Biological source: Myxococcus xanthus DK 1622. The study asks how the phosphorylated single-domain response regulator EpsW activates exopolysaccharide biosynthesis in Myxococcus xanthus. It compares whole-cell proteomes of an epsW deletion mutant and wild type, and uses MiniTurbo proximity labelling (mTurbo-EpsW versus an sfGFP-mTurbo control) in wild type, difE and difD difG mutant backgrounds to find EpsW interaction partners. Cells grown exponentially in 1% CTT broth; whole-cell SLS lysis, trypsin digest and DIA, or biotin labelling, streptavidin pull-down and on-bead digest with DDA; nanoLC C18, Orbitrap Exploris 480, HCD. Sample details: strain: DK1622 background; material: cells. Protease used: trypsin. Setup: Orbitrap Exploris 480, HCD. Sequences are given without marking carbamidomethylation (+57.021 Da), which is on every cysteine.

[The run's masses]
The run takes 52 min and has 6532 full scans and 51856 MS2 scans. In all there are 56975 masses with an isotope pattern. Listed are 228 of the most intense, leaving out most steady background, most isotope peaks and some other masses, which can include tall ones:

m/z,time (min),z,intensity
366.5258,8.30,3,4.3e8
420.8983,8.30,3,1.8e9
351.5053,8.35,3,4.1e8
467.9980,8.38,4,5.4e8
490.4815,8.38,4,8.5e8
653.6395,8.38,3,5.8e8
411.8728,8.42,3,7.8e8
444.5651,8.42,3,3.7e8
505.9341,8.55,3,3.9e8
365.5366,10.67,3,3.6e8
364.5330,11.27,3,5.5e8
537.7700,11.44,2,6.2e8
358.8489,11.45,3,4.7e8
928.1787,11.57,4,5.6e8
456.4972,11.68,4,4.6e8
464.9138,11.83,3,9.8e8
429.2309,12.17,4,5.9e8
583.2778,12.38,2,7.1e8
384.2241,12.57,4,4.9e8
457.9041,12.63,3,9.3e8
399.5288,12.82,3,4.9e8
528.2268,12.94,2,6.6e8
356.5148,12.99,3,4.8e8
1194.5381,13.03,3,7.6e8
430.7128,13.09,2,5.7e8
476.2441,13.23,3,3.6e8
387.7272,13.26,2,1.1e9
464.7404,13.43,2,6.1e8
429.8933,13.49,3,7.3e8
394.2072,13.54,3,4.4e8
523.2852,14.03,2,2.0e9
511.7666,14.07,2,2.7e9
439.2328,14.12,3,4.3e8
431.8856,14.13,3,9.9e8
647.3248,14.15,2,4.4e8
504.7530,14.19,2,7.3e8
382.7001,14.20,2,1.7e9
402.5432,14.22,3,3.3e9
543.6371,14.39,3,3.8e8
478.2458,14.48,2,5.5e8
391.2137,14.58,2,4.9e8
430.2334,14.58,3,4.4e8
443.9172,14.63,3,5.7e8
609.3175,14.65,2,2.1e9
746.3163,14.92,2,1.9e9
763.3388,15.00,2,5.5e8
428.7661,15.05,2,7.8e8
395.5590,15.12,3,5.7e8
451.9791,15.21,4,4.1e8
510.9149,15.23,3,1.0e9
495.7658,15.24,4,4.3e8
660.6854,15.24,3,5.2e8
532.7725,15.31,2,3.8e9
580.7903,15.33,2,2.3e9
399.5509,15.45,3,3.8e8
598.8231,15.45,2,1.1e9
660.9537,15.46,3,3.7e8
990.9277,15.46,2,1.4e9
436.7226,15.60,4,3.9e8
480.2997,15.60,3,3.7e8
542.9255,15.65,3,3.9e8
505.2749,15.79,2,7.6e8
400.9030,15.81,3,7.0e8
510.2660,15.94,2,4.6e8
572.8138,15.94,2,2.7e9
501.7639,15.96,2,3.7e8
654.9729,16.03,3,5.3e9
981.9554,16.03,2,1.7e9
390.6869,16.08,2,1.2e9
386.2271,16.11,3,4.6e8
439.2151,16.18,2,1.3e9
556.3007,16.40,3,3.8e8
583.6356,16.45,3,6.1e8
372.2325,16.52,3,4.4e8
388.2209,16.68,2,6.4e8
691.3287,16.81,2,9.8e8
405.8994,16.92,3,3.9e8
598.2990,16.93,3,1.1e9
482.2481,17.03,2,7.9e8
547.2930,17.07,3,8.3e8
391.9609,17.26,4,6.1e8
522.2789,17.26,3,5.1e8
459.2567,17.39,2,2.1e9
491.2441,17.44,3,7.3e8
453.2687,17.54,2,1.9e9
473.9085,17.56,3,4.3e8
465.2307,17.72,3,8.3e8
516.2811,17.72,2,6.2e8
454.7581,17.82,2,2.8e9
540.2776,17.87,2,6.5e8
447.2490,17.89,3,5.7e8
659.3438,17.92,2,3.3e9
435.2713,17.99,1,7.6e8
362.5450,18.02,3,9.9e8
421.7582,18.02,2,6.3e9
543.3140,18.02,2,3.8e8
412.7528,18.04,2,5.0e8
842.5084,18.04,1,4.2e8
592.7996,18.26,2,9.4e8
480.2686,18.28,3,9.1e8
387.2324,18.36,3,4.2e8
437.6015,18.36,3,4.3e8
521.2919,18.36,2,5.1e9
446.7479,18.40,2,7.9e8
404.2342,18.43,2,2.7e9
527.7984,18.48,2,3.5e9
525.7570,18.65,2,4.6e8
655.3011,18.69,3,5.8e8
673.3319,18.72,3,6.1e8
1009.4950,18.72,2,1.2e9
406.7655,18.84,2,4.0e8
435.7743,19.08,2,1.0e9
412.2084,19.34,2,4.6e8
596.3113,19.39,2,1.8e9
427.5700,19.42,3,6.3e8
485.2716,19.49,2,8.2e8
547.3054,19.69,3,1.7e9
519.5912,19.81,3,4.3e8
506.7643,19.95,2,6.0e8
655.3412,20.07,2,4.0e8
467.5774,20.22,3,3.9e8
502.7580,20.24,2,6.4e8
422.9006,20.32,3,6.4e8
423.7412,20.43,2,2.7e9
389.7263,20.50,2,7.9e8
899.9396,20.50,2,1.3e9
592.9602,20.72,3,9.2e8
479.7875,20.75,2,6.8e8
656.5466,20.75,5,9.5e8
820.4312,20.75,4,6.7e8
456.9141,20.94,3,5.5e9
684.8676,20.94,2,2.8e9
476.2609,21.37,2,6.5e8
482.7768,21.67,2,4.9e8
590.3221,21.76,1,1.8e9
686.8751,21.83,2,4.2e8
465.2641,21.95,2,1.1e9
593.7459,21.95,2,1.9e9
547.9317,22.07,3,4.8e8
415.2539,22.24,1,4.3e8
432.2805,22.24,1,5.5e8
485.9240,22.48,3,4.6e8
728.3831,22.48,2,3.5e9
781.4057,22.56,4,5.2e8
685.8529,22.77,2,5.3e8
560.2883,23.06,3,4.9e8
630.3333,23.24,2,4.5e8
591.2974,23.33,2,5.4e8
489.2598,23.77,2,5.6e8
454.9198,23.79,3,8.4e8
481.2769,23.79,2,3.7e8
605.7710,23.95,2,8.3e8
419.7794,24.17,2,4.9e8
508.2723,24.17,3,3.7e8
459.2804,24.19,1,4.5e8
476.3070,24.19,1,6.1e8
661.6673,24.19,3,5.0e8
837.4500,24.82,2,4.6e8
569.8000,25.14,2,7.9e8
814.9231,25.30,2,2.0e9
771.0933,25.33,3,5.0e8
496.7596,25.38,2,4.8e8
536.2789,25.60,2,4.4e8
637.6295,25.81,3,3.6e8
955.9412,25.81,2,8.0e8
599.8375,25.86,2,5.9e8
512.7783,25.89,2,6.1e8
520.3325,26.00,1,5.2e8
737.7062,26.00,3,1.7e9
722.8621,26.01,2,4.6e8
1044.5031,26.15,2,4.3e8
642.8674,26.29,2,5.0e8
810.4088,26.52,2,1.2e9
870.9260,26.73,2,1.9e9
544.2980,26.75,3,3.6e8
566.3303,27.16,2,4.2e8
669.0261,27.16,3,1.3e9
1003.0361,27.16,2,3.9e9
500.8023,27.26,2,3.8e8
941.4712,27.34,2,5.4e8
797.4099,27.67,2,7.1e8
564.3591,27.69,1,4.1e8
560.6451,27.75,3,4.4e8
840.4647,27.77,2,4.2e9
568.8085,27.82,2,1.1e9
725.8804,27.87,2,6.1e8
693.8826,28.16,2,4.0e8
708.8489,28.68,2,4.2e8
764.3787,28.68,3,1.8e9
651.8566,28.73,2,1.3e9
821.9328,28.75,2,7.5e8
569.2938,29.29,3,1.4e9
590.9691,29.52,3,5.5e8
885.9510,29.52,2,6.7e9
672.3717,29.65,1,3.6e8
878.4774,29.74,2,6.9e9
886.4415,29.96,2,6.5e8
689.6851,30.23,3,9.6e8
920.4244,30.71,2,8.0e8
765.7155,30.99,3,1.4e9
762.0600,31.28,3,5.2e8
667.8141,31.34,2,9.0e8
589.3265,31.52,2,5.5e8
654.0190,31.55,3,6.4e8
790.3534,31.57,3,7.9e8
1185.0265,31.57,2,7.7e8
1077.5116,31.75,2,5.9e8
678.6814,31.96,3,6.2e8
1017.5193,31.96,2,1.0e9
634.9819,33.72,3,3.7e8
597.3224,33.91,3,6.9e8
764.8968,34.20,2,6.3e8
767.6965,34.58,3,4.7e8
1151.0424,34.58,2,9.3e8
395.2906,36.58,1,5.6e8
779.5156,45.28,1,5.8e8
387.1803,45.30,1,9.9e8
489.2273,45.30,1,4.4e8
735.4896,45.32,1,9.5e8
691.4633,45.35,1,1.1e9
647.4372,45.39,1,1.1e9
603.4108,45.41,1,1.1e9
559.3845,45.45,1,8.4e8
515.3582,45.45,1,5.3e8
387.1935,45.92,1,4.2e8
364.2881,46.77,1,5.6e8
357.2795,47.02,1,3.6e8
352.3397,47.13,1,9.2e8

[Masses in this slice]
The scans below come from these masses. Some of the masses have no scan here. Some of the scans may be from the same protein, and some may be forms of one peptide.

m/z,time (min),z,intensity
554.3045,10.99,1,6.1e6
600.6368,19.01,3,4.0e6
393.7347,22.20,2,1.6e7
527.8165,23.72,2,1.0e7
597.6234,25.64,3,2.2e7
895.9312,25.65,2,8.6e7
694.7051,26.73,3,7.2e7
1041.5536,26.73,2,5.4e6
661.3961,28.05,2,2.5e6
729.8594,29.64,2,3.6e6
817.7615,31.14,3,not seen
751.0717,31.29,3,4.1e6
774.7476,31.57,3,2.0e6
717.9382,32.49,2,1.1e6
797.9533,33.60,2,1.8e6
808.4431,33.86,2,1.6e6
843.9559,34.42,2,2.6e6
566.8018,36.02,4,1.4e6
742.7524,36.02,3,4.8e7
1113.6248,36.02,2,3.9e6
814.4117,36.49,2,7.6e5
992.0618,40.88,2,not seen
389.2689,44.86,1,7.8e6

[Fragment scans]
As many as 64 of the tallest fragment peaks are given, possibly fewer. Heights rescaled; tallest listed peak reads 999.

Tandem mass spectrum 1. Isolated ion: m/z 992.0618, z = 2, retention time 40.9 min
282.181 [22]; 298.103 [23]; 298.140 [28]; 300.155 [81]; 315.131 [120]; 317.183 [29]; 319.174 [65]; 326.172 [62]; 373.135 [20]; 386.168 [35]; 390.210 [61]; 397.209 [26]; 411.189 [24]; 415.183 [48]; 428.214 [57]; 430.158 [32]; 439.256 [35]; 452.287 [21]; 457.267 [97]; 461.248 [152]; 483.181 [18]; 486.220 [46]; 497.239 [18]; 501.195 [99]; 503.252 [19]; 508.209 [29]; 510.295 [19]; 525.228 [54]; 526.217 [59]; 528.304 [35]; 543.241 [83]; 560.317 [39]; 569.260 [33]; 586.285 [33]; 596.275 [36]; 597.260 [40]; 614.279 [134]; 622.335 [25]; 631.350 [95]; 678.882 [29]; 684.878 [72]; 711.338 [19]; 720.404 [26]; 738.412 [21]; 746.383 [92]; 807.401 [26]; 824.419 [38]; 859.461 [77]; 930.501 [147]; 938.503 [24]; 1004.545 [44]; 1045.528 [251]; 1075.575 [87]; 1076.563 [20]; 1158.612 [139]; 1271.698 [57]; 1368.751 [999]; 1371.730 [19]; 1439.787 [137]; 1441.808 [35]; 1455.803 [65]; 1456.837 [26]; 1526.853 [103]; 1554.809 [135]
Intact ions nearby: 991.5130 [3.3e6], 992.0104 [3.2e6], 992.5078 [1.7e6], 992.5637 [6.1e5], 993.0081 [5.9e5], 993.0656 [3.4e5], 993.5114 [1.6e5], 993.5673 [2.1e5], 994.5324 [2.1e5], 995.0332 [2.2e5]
Leading candidate: HPAVGGLCLVAPALVAPEVL (fairly high)
Fragment assignments: 457.267 -> y4, 528.304 -> y5, 1004.545 -> b10, 1075.575 -> b11, 622.335 -> b13^2, 678.882 -> b14^2, 1526.853 -> b16, 439.256 -> y4-18, 510.295 -> y5-18

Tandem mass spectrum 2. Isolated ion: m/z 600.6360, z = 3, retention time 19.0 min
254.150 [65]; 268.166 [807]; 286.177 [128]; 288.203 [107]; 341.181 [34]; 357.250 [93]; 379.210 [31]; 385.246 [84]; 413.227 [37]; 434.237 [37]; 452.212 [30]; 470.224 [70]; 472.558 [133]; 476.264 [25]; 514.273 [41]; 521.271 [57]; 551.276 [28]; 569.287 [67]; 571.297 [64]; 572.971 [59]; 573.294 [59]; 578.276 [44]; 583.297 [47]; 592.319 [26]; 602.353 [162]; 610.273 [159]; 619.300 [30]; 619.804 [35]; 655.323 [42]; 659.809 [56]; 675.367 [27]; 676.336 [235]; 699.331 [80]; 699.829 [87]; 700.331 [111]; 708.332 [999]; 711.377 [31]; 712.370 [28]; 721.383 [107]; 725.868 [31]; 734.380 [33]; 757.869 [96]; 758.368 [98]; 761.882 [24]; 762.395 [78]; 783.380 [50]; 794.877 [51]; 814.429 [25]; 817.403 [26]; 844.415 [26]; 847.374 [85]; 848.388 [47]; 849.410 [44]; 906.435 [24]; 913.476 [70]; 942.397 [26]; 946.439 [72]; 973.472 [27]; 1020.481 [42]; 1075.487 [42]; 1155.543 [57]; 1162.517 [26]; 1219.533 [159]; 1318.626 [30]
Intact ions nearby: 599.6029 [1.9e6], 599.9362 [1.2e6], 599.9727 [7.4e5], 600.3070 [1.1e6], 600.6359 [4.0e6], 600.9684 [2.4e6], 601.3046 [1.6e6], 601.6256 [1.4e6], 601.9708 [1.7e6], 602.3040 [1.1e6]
Leading candidate: ATLVPVGSEVM(ox)EGTTHR (high)
Fragment assignments: 413.227 -> y3, 514.273 -> y4, 571.297 -> y5, 700.331 -> y6, 847.374 -> y7, 946.439 -> y8, 1075.487 -> y9, 1162.517 -> y10, 1219.533 -> y11, 610.273 -> y11^2, 1318.626 -> y12, 659.809 -> y12^2, 708.332 -> y13^2, 757.869 -> y14^2, 286.177 -> b3, 385.246 -> b4, 783.380 -> y7-64, 1155.543 -> y11-64, 578.276 -> y11-64^2, 676.336 -> y13-64^2, 699.331 -> y13-18^2, 699.829 -> y13-17^2, 725.868 -> y14-64^2, 268.166 -> b3-18, 357.250 -> a4, 254.150 -> int PVG, 341.181 -> int PVGS, 470.224 -> int PVGSE, 758.368 -> y14^2 M+1

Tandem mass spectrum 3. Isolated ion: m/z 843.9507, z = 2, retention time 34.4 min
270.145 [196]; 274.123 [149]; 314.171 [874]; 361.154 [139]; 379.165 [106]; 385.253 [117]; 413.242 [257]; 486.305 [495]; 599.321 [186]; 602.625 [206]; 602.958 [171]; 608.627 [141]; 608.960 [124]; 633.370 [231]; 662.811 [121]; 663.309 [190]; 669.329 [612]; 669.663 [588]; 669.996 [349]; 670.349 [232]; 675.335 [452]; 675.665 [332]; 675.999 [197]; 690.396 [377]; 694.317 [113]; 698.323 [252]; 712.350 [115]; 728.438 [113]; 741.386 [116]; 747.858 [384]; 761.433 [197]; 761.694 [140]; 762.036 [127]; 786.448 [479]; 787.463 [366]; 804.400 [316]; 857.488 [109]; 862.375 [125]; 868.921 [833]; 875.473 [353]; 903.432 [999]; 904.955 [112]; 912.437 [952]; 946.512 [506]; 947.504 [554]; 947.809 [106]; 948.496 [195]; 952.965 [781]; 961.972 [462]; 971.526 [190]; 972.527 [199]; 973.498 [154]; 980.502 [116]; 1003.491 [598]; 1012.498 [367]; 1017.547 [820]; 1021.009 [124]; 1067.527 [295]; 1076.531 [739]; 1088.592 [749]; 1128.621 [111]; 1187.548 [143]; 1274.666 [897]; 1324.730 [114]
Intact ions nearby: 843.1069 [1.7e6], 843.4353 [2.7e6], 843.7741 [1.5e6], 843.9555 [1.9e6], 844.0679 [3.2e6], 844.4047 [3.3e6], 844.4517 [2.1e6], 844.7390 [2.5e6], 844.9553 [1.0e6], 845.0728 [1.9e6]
Leading candidate: AELVWAAANAGFPTLR (high)
Fragment assignments: 486.305 -> y4, 633.370 -> y5, 690.396 -> y6, 761.433 -> y7, 875.473 -> y8, 946.512 -> y9, 1017.547 -> y10, 1088.592 -> y11, 1274.666 -> y12, 314.171 -> b3, 413.242 -> b4, 599.321 -> b5, 670.349 -> b6, 741.386 -> b7

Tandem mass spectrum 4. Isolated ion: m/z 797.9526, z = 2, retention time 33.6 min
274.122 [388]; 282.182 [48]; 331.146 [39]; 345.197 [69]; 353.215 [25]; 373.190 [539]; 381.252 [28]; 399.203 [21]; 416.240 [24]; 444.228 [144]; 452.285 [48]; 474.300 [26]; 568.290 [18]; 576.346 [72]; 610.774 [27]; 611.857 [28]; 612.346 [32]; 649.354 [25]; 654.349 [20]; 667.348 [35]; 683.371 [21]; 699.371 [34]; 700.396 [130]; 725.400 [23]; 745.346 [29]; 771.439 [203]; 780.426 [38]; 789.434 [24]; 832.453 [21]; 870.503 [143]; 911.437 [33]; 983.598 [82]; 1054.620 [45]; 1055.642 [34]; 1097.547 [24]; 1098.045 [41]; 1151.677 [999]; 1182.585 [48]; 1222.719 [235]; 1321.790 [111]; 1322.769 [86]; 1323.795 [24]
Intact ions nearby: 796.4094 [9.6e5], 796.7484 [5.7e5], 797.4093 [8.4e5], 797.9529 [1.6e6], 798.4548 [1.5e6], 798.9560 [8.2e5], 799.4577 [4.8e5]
Leading candidate: CLVAPALVAPEVLSR (high)
Fragment assignments: 474.300 -> y4, 700.396 -> y6, 771.439 -> y7, 870.503 -> y8, 983.598 -> y9, 1054.620 -> y10, 1151.677 -> y11, 576.346 -> y11^2, 1222.719 -> y12, 611.857 -> y12^2, 1321.790 -> y13, 274.122 -> b2, 373.190 -> b3, 444.228 -> b4, 725.400 -> b7, 683.371 -> y6-17, 345.197 -> a3, 789.434 -> precursor-17^2, 282.182 -> int PAL, 353.215 -> int APAL, 381.252 -> int LVAP, 452.285 -> int PALVA

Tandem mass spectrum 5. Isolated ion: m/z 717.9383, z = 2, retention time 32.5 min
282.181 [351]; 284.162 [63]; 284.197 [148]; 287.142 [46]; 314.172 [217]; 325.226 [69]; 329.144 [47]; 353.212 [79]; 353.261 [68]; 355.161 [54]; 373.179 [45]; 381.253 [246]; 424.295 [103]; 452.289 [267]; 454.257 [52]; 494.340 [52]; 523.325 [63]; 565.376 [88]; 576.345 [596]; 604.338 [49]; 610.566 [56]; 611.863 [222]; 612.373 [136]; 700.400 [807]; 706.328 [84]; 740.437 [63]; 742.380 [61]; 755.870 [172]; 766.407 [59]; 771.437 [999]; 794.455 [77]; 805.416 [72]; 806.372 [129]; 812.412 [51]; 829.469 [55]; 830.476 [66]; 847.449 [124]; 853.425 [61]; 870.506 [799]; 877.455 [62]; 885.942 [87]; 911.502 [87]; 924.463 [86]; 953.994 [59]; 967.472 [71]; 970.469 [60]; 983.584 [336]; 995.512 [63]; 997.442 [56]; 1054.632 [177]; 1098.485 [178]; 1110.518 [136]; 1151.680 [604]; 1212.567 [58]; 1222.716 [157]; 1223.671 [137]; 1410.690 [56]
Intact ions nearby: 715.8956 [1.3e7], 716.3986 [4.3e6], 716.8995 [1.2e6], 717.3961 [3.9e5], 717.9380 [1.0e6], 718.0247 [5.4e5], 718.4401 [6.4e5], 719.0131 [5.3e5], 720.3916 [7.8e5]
Compared with scan 4, the neutral mass is about 160.03 Da lighter. Recurring here: that scan's y7, y8, y9, y10, y11, y11^2, y12 and y12^2. Moved by the same mass: scan 4's b4 to 284.197 (b3 here), b7 to 565.376 (b6 here).
Leading candidate: LVAPALVAPEVLSR (high)
Fragment assignments: 700.400 -> y6, 771.437 -> y7, 870.506 -> y8, 983.584 -> y9, 1054.632 -> y10, 1151.680 -> y11, 576.345 -> y11^2, 1222.716 -> y12, 611.863 -> y12^2, 284.197 -> b3, 381.253 -> b4, 452.289 -> b5, 565.376 -> b6, 424.295 -> a5, 282.181 -> int PAL

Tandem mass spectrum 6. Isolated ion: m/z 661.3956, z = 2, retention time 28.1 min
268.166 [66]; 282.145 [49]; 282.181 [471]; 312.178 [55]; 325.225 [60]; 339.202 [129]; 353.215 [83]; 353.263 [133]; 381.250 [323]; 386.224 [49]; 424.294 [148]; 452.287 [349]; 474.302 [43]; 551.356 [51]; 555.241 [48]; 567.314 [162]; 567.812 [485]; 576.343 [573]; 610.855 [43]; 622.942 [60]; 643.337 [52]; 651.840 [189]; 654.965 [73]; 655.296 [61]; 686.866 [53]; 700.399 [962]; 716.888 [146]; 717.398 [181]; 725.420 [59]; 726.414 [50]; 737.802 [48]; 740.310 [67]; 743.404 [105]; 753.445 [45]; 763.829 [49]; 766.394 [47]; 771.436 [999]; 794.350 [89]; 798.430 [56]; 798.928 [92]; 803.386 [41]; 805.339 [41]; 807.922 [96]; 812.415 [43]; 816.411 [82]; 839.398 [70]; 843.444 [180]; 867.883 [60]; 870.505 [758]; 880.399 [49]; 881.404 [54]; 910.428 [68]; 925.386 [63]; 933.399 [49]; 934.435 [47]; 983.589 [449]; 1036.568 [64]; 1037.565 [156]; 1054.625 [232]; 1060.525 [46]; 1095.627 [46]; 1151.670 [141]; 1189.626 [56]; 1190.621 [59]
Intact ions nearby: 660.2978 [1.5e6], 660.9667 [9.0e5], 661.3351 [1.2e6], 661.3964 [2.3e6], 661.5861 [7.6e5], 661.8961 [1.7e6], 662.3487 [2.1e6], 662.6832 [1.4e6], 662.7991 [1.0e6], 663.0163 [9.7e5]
Against scan 5, this peptide measures about 113.09 Da lighter. Shared peaks include that scan's y6, y7, y8, y9, y10, y11 and y11^2. Moved by the same mass: scan 5's b4 to 268.166 (b3 here), b5 to 339.202 (b4 here), b6 to 452.287 (b5 here).
Leading candidate: VAPALVAPEVLSR (high)
Fragment assignments: 474.302 -> y4, 700.399 -> y6, 771.436 -> y7, 386.224 -> y7^2, 870.505 -> y8, 983.589 -> y9, 1054.625 -> y10, 1151.670 -> y11, 576.343 -> y11^2, 268.166 -> b3, 339.202 -> b4, 452.287 -> b5, 551.356 -> b6, 424.294 -> a5, 282.181 -> int PAL, 381.250 -> int PALV

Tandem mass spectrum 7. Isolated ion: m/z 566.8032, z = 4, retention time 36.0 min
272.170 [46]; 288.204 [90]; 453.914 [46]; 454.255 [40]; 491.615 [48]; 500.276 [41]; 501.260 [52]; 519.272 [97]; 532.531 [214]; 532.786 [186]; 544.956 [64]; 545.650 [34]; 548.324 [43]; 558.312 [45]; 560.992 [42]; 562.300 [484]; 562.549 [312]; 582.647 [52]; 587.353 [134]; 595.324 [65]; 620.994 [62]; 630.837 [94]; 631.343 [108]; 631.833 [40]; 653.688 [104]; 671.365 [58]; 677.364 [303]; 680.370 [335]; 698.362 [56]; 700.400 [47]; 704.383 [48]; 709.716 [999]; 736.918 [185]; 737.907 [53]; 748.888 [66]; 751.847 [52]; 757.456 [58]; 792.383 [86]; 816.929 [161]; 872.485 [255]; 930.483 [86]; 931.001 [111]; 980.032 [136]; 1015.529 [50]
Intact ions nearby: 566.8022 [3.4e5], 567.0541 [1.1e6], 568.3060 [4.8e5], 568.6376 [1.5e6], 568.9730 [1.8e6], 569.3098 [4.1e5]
Leading candidate: HPAVGGLCLVAPALVAPEVLSR with a calcium ion in place of two protons (+37.947 Da) (unlocalised) (low)
Fragment assignments: 595.324 -> y11^2, 630.837 -> y12^2, 680.370 -> y13^2, 736.918 -> y14^2, 816.929 -> y15^2, 930.483 -> y18^2, 980.032 -> y19^2, 1015.529 -> y20^2, 519.272 -> b6, 792.383 -> b8, 671.365 -> y13-18^2, 501.260 -> b6-18, 562.300 -> precursor-18^4, 562.549 -> precursor-17^4, 631.343 -> y12^2 M+1

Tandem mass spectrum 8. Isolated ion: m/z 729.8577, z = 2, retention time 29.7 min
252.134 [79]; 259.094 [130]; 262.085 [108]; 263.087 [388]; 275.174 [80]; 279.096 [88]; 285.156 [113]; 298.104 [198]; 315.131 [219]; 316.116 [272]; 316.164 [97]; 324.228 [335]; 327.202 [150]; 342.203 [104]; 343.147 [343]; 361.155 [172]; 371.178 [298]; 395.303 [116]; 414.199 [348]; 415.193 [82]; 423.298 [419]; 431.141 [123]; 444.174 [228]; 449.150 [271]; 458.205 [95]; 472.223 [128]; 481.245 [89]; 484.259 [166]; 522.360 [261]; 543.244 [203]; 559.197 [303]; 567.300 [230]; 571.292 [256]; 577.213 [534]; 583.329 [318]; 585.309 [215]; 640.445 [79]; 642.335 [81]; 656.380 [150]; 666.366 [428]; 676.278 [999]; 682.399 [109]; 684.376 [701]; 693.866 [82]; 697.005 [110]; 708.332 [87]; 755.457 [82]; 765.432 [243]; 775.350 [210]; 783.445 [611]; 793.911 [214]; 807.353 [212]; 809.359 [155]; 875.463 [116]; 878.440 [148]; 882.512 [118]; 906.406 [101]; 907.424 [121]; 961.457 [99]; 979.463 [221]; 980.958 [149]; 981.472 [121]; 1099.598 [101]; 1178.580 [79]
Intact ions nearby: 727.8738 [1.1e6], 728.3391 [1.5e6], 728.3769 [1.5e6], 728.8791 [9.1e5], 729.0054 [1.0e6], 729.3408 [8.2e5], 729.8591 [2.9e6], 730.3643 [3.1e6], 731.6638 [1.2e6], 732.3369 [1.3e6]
Leading candidate: VTCPLLVVQGEED (high)
Fragment assignments: 263.087 -> y2, 449.150 -> y4, 577.213 -> y5, 676.278 -> y6, 775.350 -> y7, 361.155 -> b3, 458.205 -> b4, 571.292 -> b5, 684.376 -> b6, 783.445 -> b7, 882.512 -> b8, 431.141 -> y4-18, 559.197 -> y5-18, 343.147 -> b3-18, 666.366 -> b6-18, 765.432 -> b7-18, 656.380 -> a6, 259.094 -> int EE, 262.085 -> int TC, 285.156 -> int VQG, 298.104 -> int GEE-18, 315.131 -> int QGE, 316.116 -> int GEE, 324.228 -> int PLL, 327.202 -> int VVQ, 371.178 -> int CPL, 414.199 -> int VQGE, 423.298 -> int PLLV, 444.174 -> int QGEE, 472.223 -> int TCPL, 484.259 -> int CPLL

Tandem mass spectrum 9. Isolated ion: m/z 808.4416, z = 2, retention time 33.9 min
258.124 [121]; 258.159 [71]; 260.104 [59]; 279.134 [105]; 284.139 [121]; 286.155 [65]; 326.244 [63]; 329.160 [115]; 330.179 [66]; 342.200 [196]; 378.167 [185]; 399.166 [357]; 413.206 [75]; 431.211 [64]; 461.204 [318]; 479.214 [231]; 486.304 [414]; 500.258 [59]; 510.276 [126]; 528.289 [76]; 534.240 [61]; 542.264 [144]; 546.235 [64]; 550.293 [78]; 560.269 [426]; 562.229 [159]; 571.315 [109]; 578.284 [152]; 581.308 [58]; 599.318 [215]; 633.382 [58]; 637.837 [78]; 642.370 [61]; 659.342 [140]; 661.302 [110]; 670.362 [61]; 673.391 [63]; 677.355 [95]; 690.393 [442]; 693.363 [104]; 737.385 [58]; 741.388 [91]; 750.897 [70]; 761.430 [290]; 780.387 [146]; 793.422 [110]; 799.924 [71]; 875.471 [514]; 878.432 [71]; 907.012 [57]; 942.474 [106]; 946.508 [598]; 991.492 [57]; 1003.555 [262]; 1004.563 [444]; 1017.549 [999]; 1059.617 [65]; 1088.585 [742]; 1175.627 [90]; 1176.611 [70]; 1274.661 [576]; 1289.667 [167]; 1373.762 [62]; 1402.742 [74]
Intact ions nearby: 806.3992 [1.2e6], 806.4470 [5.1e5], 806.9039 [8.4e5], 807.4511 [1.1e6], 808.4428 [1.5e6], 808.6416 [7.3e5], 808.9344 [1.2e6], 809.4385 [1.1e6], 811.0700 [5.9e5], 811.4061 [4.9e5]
Relative to scan 3, the neutral mass is about 71.02 Da lighter. The peaks in common include that scan's y4, y6, y7, y8, y9, y10, y11 and y12. Shifted by that mass: that scan's b6 to 599.318 (b5 here), b7 to 670.362 (b6 here).
Leading candidate: ELVWAAANAGFPTLR (fairly high)
Fragment assignments: 486.304 -> y4, 690.393 -> y6, 761.430 -> y7, 875.471 -> y8, 946.508 -> y9, 1017.549 -> y10, 1088.585 -> y11, 1274.661 -> y12, 637.837 -> y12^2, 342.200 -> b3, 528.289 -> b4, 599.318 -> b5, 670.362 -> b6, 741.388 -> b7, 510.276 -> b4-18, 581.308 -> b5-18, 799.924 -> precursor-17^2, 258.124 -> int WA, 258.159 -> int VW-28, 286.155 -> int VW, 329.160 -> int WAA

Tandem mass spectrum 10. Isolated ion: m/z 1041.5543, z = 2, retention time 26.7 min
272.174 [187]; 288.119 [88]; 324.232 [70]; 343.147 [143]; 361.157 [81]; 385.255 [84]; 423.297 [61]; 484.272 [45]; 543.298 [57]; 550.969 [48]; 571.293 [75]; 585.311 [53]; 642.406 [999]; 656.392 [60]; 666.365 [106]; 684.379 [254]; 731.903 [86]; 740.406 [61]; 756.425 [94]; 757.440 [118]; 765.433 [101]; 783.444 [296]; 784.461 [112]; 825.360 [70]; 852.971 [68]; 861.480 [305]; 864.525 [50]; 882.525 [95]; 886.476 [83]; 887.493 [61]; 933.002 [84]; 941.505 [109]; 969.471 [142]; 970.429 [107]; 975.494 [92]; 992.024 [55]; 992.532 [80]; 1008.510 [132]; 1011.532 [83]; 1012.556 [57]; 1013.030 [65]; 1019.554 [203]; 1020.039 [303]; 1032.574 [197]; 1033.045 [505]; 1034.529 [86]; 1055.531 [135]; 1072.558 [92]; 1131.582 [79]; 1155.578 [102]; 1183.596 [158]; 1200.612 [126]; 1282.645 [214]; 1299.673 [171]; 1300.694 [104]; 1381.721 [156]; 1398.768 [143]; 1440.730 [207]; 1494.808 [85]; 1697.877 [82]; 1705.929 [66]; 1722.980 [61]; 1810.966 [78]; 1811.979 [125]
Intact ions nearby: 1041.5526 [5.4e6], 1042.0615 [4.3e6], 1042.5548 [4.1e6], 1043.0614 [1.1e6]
Against scan 8, this peptide measures about 623.39 Da heavier. Recurring here: scan 8's b3, b5, b6, b7 and b8. Moved by the same mass: scan 8's y2 to 886.476 (y7 here), y4 to 1072.558 (y9 here), y5 to 1200.612 (y10 here), y6 to 1299.673 (y11 here), y7 to 1398.768 (y12 here).
Leading candidate: VTCPLLVVQGEEDTRLPR (high)
Fragment assignments: 272.174 -> y2, 385.255 -> y3, 642.406 -> y5, 757.440 -> y6, 886.476 -> y7, 1072.558 -> y9, 1200.612 -> y10, 1299.673 -> y11, 1398.768 -> y12, 756.425 -> y13^2, 861.480 -> y15^2, 941.505 -> y16^2, 992.024 -> y17^2, 361.157 -> b3, 571.293 -> b5, 684.379 -> b6, 783.444 -> b7, 882.525 -> b8, 1440.730 -> b13, 1697.877 -> b15, 1810.966 -> b16, 740.406 -> y6-17, 1055.531 -> y9-17, 1183.596 -> y10-17, 1282.645 -> y11-17, 1381.721 -> y12-17, 1494.808 -> y13-17, 852.971 -> y15-17^2, 933.002 -> y16-17^2, 343.147 -> b3-18, 666.365 -> b6-18, 765.433 -> b7-18, 543.298 -> a5, 1032.574 -> precursor-18^2, 1033.045 -> precursor-17^2, 324.232 -> int PLL, 423.297 -> int PLLV, 992.532 -> y17^2 M+1, 1811.979 -> b16 M+1

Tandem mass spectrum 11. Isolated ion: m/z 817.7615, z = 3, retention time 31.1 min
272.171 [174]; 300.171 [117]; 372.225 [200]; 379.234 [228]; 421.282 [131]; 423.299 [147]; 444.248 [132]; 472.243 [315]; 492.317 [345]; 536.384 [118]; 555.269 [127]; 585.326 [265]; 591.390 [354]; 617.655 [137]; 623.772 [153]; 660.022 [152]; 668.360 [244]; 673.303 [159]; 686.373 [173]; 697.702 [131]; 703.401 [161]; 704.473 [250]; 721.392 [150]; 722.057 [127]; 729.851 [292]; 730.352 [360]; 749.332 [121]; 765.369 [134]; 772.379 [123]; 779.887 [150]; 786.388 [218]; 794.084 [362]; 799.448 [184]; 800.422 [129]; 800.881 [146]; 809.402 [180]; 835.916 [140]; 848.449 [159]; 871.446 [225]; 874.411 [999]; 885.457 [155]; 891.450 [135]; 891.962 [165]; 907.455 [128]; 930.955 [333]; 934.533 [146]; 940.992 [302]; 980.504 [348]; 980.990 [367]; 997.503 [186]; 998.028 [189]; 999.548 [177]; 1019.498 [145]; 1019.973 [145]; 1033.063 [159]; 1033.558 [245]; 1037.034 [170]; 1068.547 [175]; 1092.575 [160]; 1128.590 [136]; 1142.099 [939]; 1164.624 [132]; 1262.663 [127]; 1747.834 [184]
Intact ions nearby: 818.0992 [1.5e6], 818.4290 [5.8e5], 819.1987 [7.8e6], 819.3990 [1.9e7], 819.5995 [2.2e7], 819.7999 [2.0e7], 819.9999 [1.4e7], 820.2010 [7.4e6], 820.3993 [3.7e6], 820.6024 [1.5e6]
Leading candidate: APPLLVIPPRPDEGGGMDHVIAAE (low)
Fragment assignments: 1747.834 -> y17, 874.411 -> y17^2, 930.955 -> y18^2, 1037.034 -> y20^2, 1142.099 -> y22^2, 794.084 -> y23^3, 379.234 -> b4, 492.317 -> b5, 591.390 -> b6, 704.473 -> b7, 421.282 -> int PPLL, 423.299 -> int PLLV, 536.384 -> int PLLVI

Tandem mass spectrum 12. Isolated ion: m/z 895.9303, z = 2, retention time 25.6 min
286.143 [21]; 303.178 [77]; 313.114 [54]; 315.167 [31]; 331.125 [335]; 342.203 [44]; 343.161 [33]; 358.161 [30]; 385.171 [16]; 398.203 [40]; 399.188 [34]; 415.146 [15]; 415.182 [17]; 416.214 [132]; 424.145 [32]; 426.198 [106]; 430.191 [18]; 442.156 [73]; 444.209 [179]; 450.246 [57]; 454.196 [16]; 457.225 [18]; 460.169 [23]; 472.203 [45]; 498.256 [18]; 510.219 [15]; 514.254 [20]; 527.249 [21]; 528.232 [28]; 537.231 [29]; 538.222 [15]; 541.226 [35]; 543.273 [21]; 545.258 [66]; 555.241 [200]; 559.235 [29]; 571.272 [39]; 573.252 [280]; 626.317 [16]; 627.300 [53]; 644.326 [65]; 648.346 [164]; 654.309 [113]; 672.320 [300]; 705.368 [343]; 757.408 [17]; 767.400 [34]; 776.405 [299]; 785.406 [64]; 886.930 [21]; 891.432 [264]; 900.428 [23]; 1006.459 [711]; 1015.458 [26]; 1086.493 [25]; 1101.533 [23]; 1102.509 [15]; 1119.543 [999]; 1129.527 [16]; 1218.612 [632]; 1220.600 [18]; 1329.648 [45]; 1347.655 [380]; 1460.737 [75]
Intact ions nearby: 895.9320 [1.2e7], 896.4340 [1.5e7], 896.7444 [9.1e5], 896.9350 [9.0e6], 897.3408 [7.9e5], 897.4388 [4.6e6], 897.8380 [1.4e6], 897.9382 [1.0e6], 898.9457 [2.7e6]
Leading candidate: TGGDLEVIDDAGPTFQR (high)
Fragment assignments: 303.178 -> y2, 450.246 -> y3, 648.346 -> y5, 705.368 -> y6, 776.405 -> y7, 891.432 -> y8, 1006.459 -> y9, 1119.543 -> y10, 1218.612 -> y11, 1347.655 -> y12, 1460.737 -> y13, 331.125 -> b4, 444.209 -> b5, 573.252 -> b6, 672.320 -> b7, 785.406 -> b8, 900.428 -> b9, 1015.458 -> b10, 1086.493 -> b11, 1101.533 -> y10-18, 1102.509 -> y10-17, 1329.648 -> y12-18, 313.114 -> b4-18, 426.198 -> b5-18, 555.241 -> b6-18, 654.309 -> b7-18, 767.400 -> b8-18, 416.214 -> a5, 545.258 -> a6, 644.326 -> a7, 757.408 -> a8, 886.930 -> precursor-18^2, 342.203 -> int LEV, 343.161 -> int GGDL, 358.161 -> int DLE, 415.182 -> int GDLE

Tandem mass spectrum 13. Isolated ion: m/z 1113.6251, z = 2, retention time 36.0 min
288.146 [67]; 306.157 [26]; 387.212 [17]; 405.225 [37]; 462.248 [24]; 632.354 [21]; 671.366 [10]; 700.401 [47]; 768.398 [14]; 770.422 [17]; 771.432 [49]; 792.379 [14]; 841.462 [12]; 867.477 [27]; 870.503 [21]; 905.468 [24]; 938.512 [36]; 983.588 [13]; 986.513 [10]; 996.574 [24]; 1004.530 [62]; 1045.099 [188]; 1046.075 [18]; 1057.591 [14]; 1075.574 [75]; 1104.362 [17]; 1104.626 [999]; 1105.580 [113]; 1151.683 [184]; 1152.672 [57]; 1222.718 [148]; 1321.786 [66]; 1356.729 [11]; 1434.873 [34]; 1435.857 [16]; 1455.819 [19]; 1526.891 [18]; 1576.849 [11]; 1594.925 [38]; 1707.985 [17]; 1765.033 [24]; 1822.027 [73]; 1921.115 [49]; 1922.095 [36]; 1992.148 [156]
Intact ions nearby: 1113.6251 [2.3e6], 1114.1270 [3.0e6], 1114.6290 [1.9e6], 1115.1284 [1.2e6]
Relative to scan 1, the neutral mass is about 243.13 Da heavier. Shared peaks include scan 1's b10 and b11. Shifted by that mass: scan 1's y4 to 700.401 (y6 here), y5 to 771.432 (y7 here).
Leading candidate: HPAVGGLCLVAPALVAPEVLSR (high)
Fragment assignments: 700.401 -> y6, 771.432 -> y7, 870.503 -> y8, 983.588 -> y9, 1151.683 -> y11, 1222.718 -> y12, 1321.786 -> y13, 1434.873 -> y14, 1707.985 -> y16, 1822.027 -> y18, 1921.115 -> y19, 1992.148 -> y20, 996.574 -> y20^2, 1045.099 -> y21^2, 306.157 -> b3, 405.225 -> b4, 462.248 -> b5, 632.354 -> b7, 792.379 -> b8, 905.468 -> b9, 1004.530 -> b10, 1075.574 -> b11, 1455.819 -> b15, 288.146 -> b3-18, 387.212 -> b4-18, 1104.626 -> precursor-18^2

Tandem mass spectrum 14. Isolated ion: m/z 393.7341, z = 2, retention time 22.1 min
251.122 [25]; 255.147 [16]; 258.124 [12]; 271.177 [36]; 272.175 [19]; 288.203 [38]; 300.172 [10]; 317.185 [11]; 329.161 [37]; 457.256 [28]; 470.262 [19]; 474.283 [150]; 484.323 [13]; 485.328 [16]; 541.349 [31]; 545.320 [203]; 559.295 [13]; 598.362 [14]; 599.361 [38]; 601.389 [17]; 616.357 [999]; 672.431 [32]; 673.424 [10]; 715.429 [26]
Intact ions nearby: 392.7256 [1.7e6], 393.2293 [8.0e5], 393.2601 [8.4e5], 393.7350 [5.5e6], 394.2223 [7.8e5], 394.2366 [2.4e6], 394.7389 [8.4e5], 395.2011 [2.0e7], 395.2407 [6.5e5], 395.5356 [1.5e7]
Leading candidate: AVAAWLR (high)
Fragment assignments: 288.203 -> y2, 474.283 -> y3, 545.320 -> y4, 616.357 -> y5, 715.429 -> y6, 271.177 -> y2-17, 457.256 -> y3-17, 300.172 -> y5-17^2, 258.124 -> int AW, 329.161 -> int AAW

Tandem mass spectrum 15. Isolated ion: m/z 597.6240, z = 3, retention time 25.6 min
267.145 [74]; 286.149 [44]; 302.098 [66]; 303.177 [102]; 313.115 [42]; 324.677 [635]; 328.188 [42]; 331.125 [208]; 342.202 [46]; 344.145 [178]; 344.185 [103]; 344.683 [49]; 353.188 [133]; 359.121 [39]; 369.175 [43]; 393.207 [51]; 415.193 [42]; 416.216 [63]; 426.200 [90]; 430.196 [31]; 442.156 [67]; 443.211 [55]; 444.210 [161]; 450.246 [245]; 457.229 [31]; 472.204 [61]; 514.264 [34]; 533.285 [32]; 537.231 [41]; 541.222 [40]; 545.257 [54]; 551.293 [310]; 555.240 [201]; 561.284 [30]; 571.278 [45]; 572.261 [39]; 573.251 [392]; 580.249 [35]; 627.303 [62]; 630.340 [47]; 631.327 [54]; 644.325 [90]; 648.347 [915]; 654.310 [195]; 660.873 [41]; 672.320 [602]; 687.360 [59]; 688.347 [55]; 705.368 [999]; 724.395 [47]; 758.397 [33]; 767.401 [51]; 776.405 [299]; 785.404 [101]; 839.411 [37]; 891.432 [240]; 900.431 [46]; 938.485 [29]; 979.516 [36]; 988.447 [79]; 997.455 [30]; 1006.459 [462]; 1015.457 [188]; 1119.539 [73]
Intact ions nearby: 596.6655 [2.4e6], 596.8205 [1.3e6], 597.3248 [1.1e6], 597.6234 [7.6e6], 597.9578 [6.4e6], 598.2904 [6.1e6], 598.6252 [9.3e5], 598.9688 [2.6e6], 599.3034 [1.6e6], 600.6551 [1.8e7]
The same neutral mass as scan 12, at another charge and at about the same time. Recurring here: scan 12's y2, y3, y5, y6, y7, y8, y9 and y10.
Leading candidate: TGGDLEVIDDAGPTFQR (high)
Fragment assignments: 303.177 -> y2, 450.246 -> y3, 551.293 -> y4, 648.347 -> y5, 324.677 -> y5^2, 705.368 -> y6, 353.188 -> y6^2, 776.405 -> y7, 891.432 -> y8, 1006.459 -> y9, 1119.539 -> y10, 331.125 -> b4, 444.210 -> b5, 573.251 -> b6, 672.320 -> b7, 785.404 -> b8, 900.431 -> b9, 1015.457 -> b10, 286.149 -> y2-17, 533.285 -> y4-18, 267.145 -> y4-18^2, 630.340 -> y5-18, 687.360 -> y6-18, 688.347 -> y6-17, 344.185 -> y6-18^2, 758.397 -> y7-18, 988.447 -> y9-18, 313.115 -> b4-18, 426.200 -> b5-18, 555.240 -> b6-18, 654.310 -> b7-18, 997.455 -> b10-18, 416.216 -> a5, 545.257 -> a6, 644.325 -> a7, 302.098 -> int DDA, 328.188 -> int VID, 342.202 -> int LEV, 344.145 -> int IDD, 359.121 -> int DDAG, 443.211 -> int VIDD, 457.229 -> int DLEV

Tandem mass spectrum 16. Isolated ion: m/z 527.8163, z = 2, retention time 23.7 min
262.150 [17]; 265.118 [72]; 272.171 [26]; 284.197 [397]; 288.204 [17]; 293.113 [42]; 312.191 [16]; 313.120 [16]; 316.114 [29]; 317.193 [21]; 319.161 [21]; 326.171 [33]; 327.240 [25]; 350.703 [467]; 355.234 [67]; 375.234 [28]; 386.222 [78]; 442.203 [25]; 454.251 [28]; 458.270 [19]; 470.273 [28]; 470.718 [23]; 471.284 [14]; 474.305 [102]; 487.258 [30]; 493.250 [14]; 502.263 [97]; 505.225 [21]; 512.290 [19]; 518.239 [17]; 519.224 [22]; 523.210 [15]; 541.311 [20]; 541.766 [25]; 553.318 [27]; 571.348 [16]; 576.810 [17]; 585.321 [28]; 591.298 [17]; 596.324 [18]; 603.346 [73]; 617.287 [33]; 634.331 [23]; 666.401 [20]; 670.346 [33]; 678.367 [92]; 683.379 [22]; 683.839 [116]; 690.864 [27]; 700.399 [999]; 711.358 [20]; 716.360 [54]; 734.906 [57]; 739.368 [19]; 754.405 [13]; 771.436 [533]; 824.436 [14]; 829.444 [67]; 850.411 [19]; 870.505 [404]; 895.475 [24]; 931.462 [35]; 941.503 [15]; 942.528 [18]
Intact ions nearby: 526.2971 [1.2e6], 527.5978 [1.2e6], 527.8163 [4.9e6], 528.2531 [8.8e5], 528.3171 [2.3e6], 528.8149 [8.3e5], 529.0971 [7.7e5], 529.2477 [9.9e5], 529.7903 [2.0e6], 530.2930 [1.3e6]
Relative to scan 6, this peptide measures about 267.16 Da lighter. Recurring here: that scan's y4, y6, y7, y7^2 and y8. Shifted by that mass: scan 6's b6 to 284.197 (b3 here).
Leading candidate: ALVAPEVLSR (high)
Fragment assignments: 262.150 -> y2, 375.234 -> y3, 474.305 -> y4, 603.346 -> y5, 700.399 -> y6, 350.703 -> y6^2, 771.436 -> y7, 386.222 -> y7^2, 870.505 -> y8, 284.197 -> b3, 355.234 -> b4, 683.379 -> y6-17, 754.405 -> y7-17, 327.240 -> a4, 326.171 -> int PEV

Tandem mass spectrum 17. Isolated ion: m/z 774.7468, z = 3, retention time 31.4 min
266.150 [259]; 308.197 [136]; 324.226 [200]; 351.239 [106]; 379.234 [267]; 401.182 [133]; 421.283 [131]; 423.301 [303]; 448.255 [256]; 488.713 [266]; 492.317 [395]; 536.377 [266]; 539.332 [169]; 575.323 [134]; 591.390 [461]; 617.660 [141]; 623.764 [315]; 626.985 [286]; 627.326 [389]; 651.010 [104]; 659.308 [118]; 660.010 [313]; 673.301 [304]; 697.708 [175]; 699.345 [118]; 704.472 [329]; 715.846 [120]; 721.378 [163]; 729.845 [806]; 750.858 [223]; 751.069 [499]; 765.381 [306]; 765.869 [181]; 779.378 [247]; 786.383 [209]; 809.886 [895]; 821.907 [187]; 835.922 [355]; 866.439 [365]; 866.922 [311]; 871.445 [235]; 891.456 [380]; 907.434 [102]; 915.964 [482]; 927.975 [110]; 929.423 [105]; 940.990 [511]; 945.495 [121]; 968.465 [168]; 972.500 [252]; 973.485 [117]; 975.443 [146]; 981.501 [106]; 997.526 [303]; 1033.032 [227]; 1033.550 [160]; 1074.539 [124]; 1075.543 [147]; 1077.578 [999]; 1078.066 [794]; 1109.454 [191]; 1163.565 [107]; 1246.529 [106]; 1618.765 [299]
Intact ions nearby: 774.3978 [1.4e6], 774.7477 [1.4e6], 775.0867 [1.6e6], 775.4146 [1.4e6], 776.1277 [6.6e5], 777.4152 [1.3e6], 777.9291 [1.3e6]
Leading candidate: APPLLVIPPRPDEGGGMDHVIAA (fairly high)
Fragment assignments: 1618.765 -> y16, 809.886 -> y16^2, 866.439 -> y17^2, 915.964 -> y18^2, 972.500 -> y19^2, 1077.578 -> y21^2, 751.069 -> y22^3, 266.150 -> b3, 379.234 -> b4, 492.317 -> b5, 591.390 -> b6, 704.472 -> b7, 351.239 -> a4, 308.197 -> int PPL, 324.226 -> int PLL, 421.283 -> int PPLL, 536.377 -> int PLLVI

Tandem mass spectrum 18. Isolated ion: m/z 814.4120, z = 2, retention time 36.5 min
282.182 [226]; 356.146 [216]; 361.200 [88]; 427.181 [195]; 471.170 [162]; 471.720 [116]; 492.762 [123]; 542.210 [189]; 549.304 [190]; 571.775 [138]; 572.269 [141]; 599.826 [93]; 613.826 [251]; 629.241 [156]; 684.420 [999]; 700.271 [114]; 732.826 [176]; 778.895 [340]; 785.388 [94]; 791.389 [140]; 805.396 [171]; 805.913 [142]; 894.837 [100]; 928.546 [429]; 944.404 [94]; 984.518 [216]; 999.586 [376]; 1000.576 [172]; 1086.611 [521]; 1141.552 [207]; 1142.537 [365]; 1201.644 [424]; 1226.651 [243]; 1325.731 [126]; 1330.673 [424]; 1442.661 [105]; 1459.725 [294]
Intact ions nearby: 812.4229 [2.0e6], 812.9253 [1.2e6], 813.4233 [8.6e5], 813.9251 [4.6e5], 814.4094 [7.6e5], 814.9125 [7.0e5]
Leading candidate: APEEDSALMPLLWR (high)
Fragment assignments: 361.200 -> y2, 684.420 -> y5, 928.546 -> y7, 999.586 -> y8, 1086.611 -> y9, 1201.644 -> y10, 1330.673 -> y11, 1459.725 -> y12, 778.895 -> y13^2, 427.181 -> b4, 542.210 -> b5, 629.241 -> b6, 700.271 -> b7, 944.404 -> b9, 805.396 -> precursor-18^2, 356.146 -> int PEE, 471.170 -> int PEED

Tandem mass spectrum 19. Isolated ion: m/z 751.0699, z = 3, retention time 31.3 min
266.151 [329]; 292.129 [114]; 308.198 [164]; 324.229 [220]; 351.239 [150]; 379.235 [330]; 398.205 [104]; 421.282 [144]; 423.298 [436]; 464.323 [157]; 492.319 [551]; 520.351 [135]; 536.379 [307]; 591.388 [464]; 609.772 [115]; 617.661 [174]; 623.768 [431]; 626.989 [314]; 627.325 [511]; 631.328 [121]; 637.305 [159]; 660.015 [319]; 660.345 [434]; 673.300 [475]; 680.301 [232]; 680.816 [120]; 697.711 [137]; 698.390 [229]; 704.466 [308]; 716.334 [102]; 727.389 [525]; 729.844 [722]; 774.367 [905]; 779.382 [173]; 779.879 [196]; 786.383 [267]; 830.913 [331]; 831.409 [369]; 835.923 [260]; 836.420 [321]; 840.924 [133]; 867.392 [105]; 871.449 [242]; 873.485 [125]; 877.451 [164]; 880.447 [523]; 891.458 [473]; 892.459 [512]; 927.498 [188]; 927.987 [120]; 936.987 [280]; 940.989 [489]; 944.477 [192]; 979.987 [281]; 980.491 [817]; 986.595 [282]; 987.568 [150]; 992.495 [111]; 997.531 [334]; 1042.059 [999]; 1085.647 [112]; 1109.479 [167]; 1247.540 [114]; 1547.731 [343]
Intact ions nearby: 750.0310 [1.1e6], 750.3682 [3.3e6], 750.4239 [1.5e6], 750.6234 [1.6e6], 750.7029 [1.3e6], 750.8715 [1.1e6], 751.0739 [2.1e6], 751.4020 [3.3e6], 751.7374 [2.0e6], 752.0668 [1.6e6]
Relative to scan 17, the neutral mass is about 71.03 Da lighter. Shared peaks include that scan's b3, b4, b5, b6 and b7. Moved by the same mass, divided by the ion's charge: scan 17's y16 to 1547.731 (y15 here), y16^2 to 774.367 (y15^2 here), y17^2 to 830.913 (y16^2 here), y18^2 to 880.447 (y17^2 here), y19^2 to 936.987 (y18^2 here).
Leading candidate: APPLLVIPPRPDEGGGMDHVIA (fairly high)
Fragment assignments: 1547.731 -> y15, 774.367 -> y15^2, 830.913 -> y16^2, 880.447 -> y17^2, 936.987 -> y18^2, 1042.059 -> y20^2, 727.389 -> y21^3, 266.151 -> b3, 379.235 -> b4, 492.319 -> b5, 591.388 -> b6, 704.466 -> b7, 871.449 -> y17-18^2, 927.987 -> y18-18^2, 351.239 -> a4, 464.323 -> a5, 308.198 -> int PPL, 324.229 -> int PLL, 421.282 -> int PPLL, 423.298 -> int PLLV, 520.351 -> int PPLLV, 536.379 -> int PLLVI, 831.409 -> y16^2 M+1

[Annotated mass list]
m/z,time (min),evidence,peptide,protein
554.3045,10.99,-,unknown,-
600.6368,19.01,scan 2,ATLVPVGSEVM(ox)EGTTHR,Serine aminopeptidase S33 domain-containing protein (Q1D790)
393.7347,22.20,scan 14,AVAAWLR,Serine aminopeptidase S33 domain-containing protein (Q1D790)
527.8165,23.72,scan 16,ALVAPEVLSR,Serine aminopeptidase S33 domain-containing protein (Q1D790)
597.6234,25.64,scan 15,TGGDLEVIDDAGPTFQR,Serine aminopeptidase S33 domain-containing protein (Q1D790)
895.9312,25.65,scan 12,TGGDLEVIDDAGPTFQR,Serine aminopeptidase S33 domain-containing protein (Q1D790)
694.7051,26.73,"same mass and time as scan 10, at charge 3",VTCPLLVVQGEEDTRLPR,Serine aminopeptidase S33 domain-containing protein (Q1D790)
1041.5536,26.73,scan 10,VTCPLLVVQGEEDTRLPR,Serine aminopeptidase S33 domain-containing protein (Q1D790)
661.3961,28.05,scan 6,VAPALVAPEVLSR,Serine aminopeptidase S33 domain-containing protein (Q1D790)
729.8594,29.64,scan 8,VTCPLLVVQGEED,Serine aminopeptidase S33 domain-containing protein (Q1D790)
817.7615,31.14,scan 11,APPLLVIPPRPDEGGGMDHVIAAE (uncertain),"Serine aminopeptidase S33 domain-containing protein (Q1D790), if the peptide is right"
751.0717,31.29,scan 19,APPLLVIPPRPDEGGGMDHVIA,Serine aminopeptidase S33 domain-containing protein (Q1D790)
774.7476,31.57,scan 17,APPLLVIPPRPDEGGGMDHVIAA,Serine aminopeptidase S33 domain-containing protein (Q1D790)
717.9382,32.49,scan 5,LVAPALVAPEVLSR,Serine aminopeptidase S33 domain-containing protein (Q1D790)
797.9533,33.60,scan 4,CLVAPALVAPEVLSR,Serine aminopeptidase S33 domain-containing protein (Q1D790)
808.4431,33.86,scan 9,ELVWAAANAGFPTLR,Serine aminopeptidase S33 domain-containing protein (Q1D790)
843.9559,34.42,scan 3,AELVWAAANAGFPTLR,Serine aminopeptidase S33 domain-containing protein (Q1D790)
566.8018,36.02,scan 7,"HPAVGGLCLVAPALVAPEVLSR, carrying a calcium ion in place of two protons (+37.947 Da) at an undetermined site (only a guess)","Serine aminopeptidase S33 domain-containing protein (Q1D790), if the peptide is right"
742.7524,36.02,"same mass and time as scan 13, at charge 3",HPAVGGLCLVAPALVAPEVLSR,Serine aminopeptidase S33 domain-containing protein (Q1D790)
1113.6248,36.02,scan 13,HPAVGGLCLVAPALVAPEVLSR,Serine aminopeptidase S33 domain-containing protein (Q1D790)
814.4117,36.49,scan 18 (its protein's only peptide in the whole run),APEEDSALMPLLWR,Cation transporter/universal stress family protein (Q1DFN2) (rests on one peptide)
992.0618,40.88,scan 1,HPAVGGLCLVAPALVAPEVL,Serine aminopeptidase S33 domain-containing protein (Q1D790)
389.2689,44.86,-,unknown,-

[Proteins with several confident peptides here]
- Scans 1, 2, 3, 4, 5, 6, 8, 9, 10, 12, 13, 14, 15, 16, 17 and 19: 15 peptides of Serine aminopeptidase S33 domain-containing protein (MXAN_3284, Q1D790). These scans cover residues 11-27, 31-68, 126-165, 175-191 and 199-205 of its 210 residues. Scans 7 and 11 may belong here too.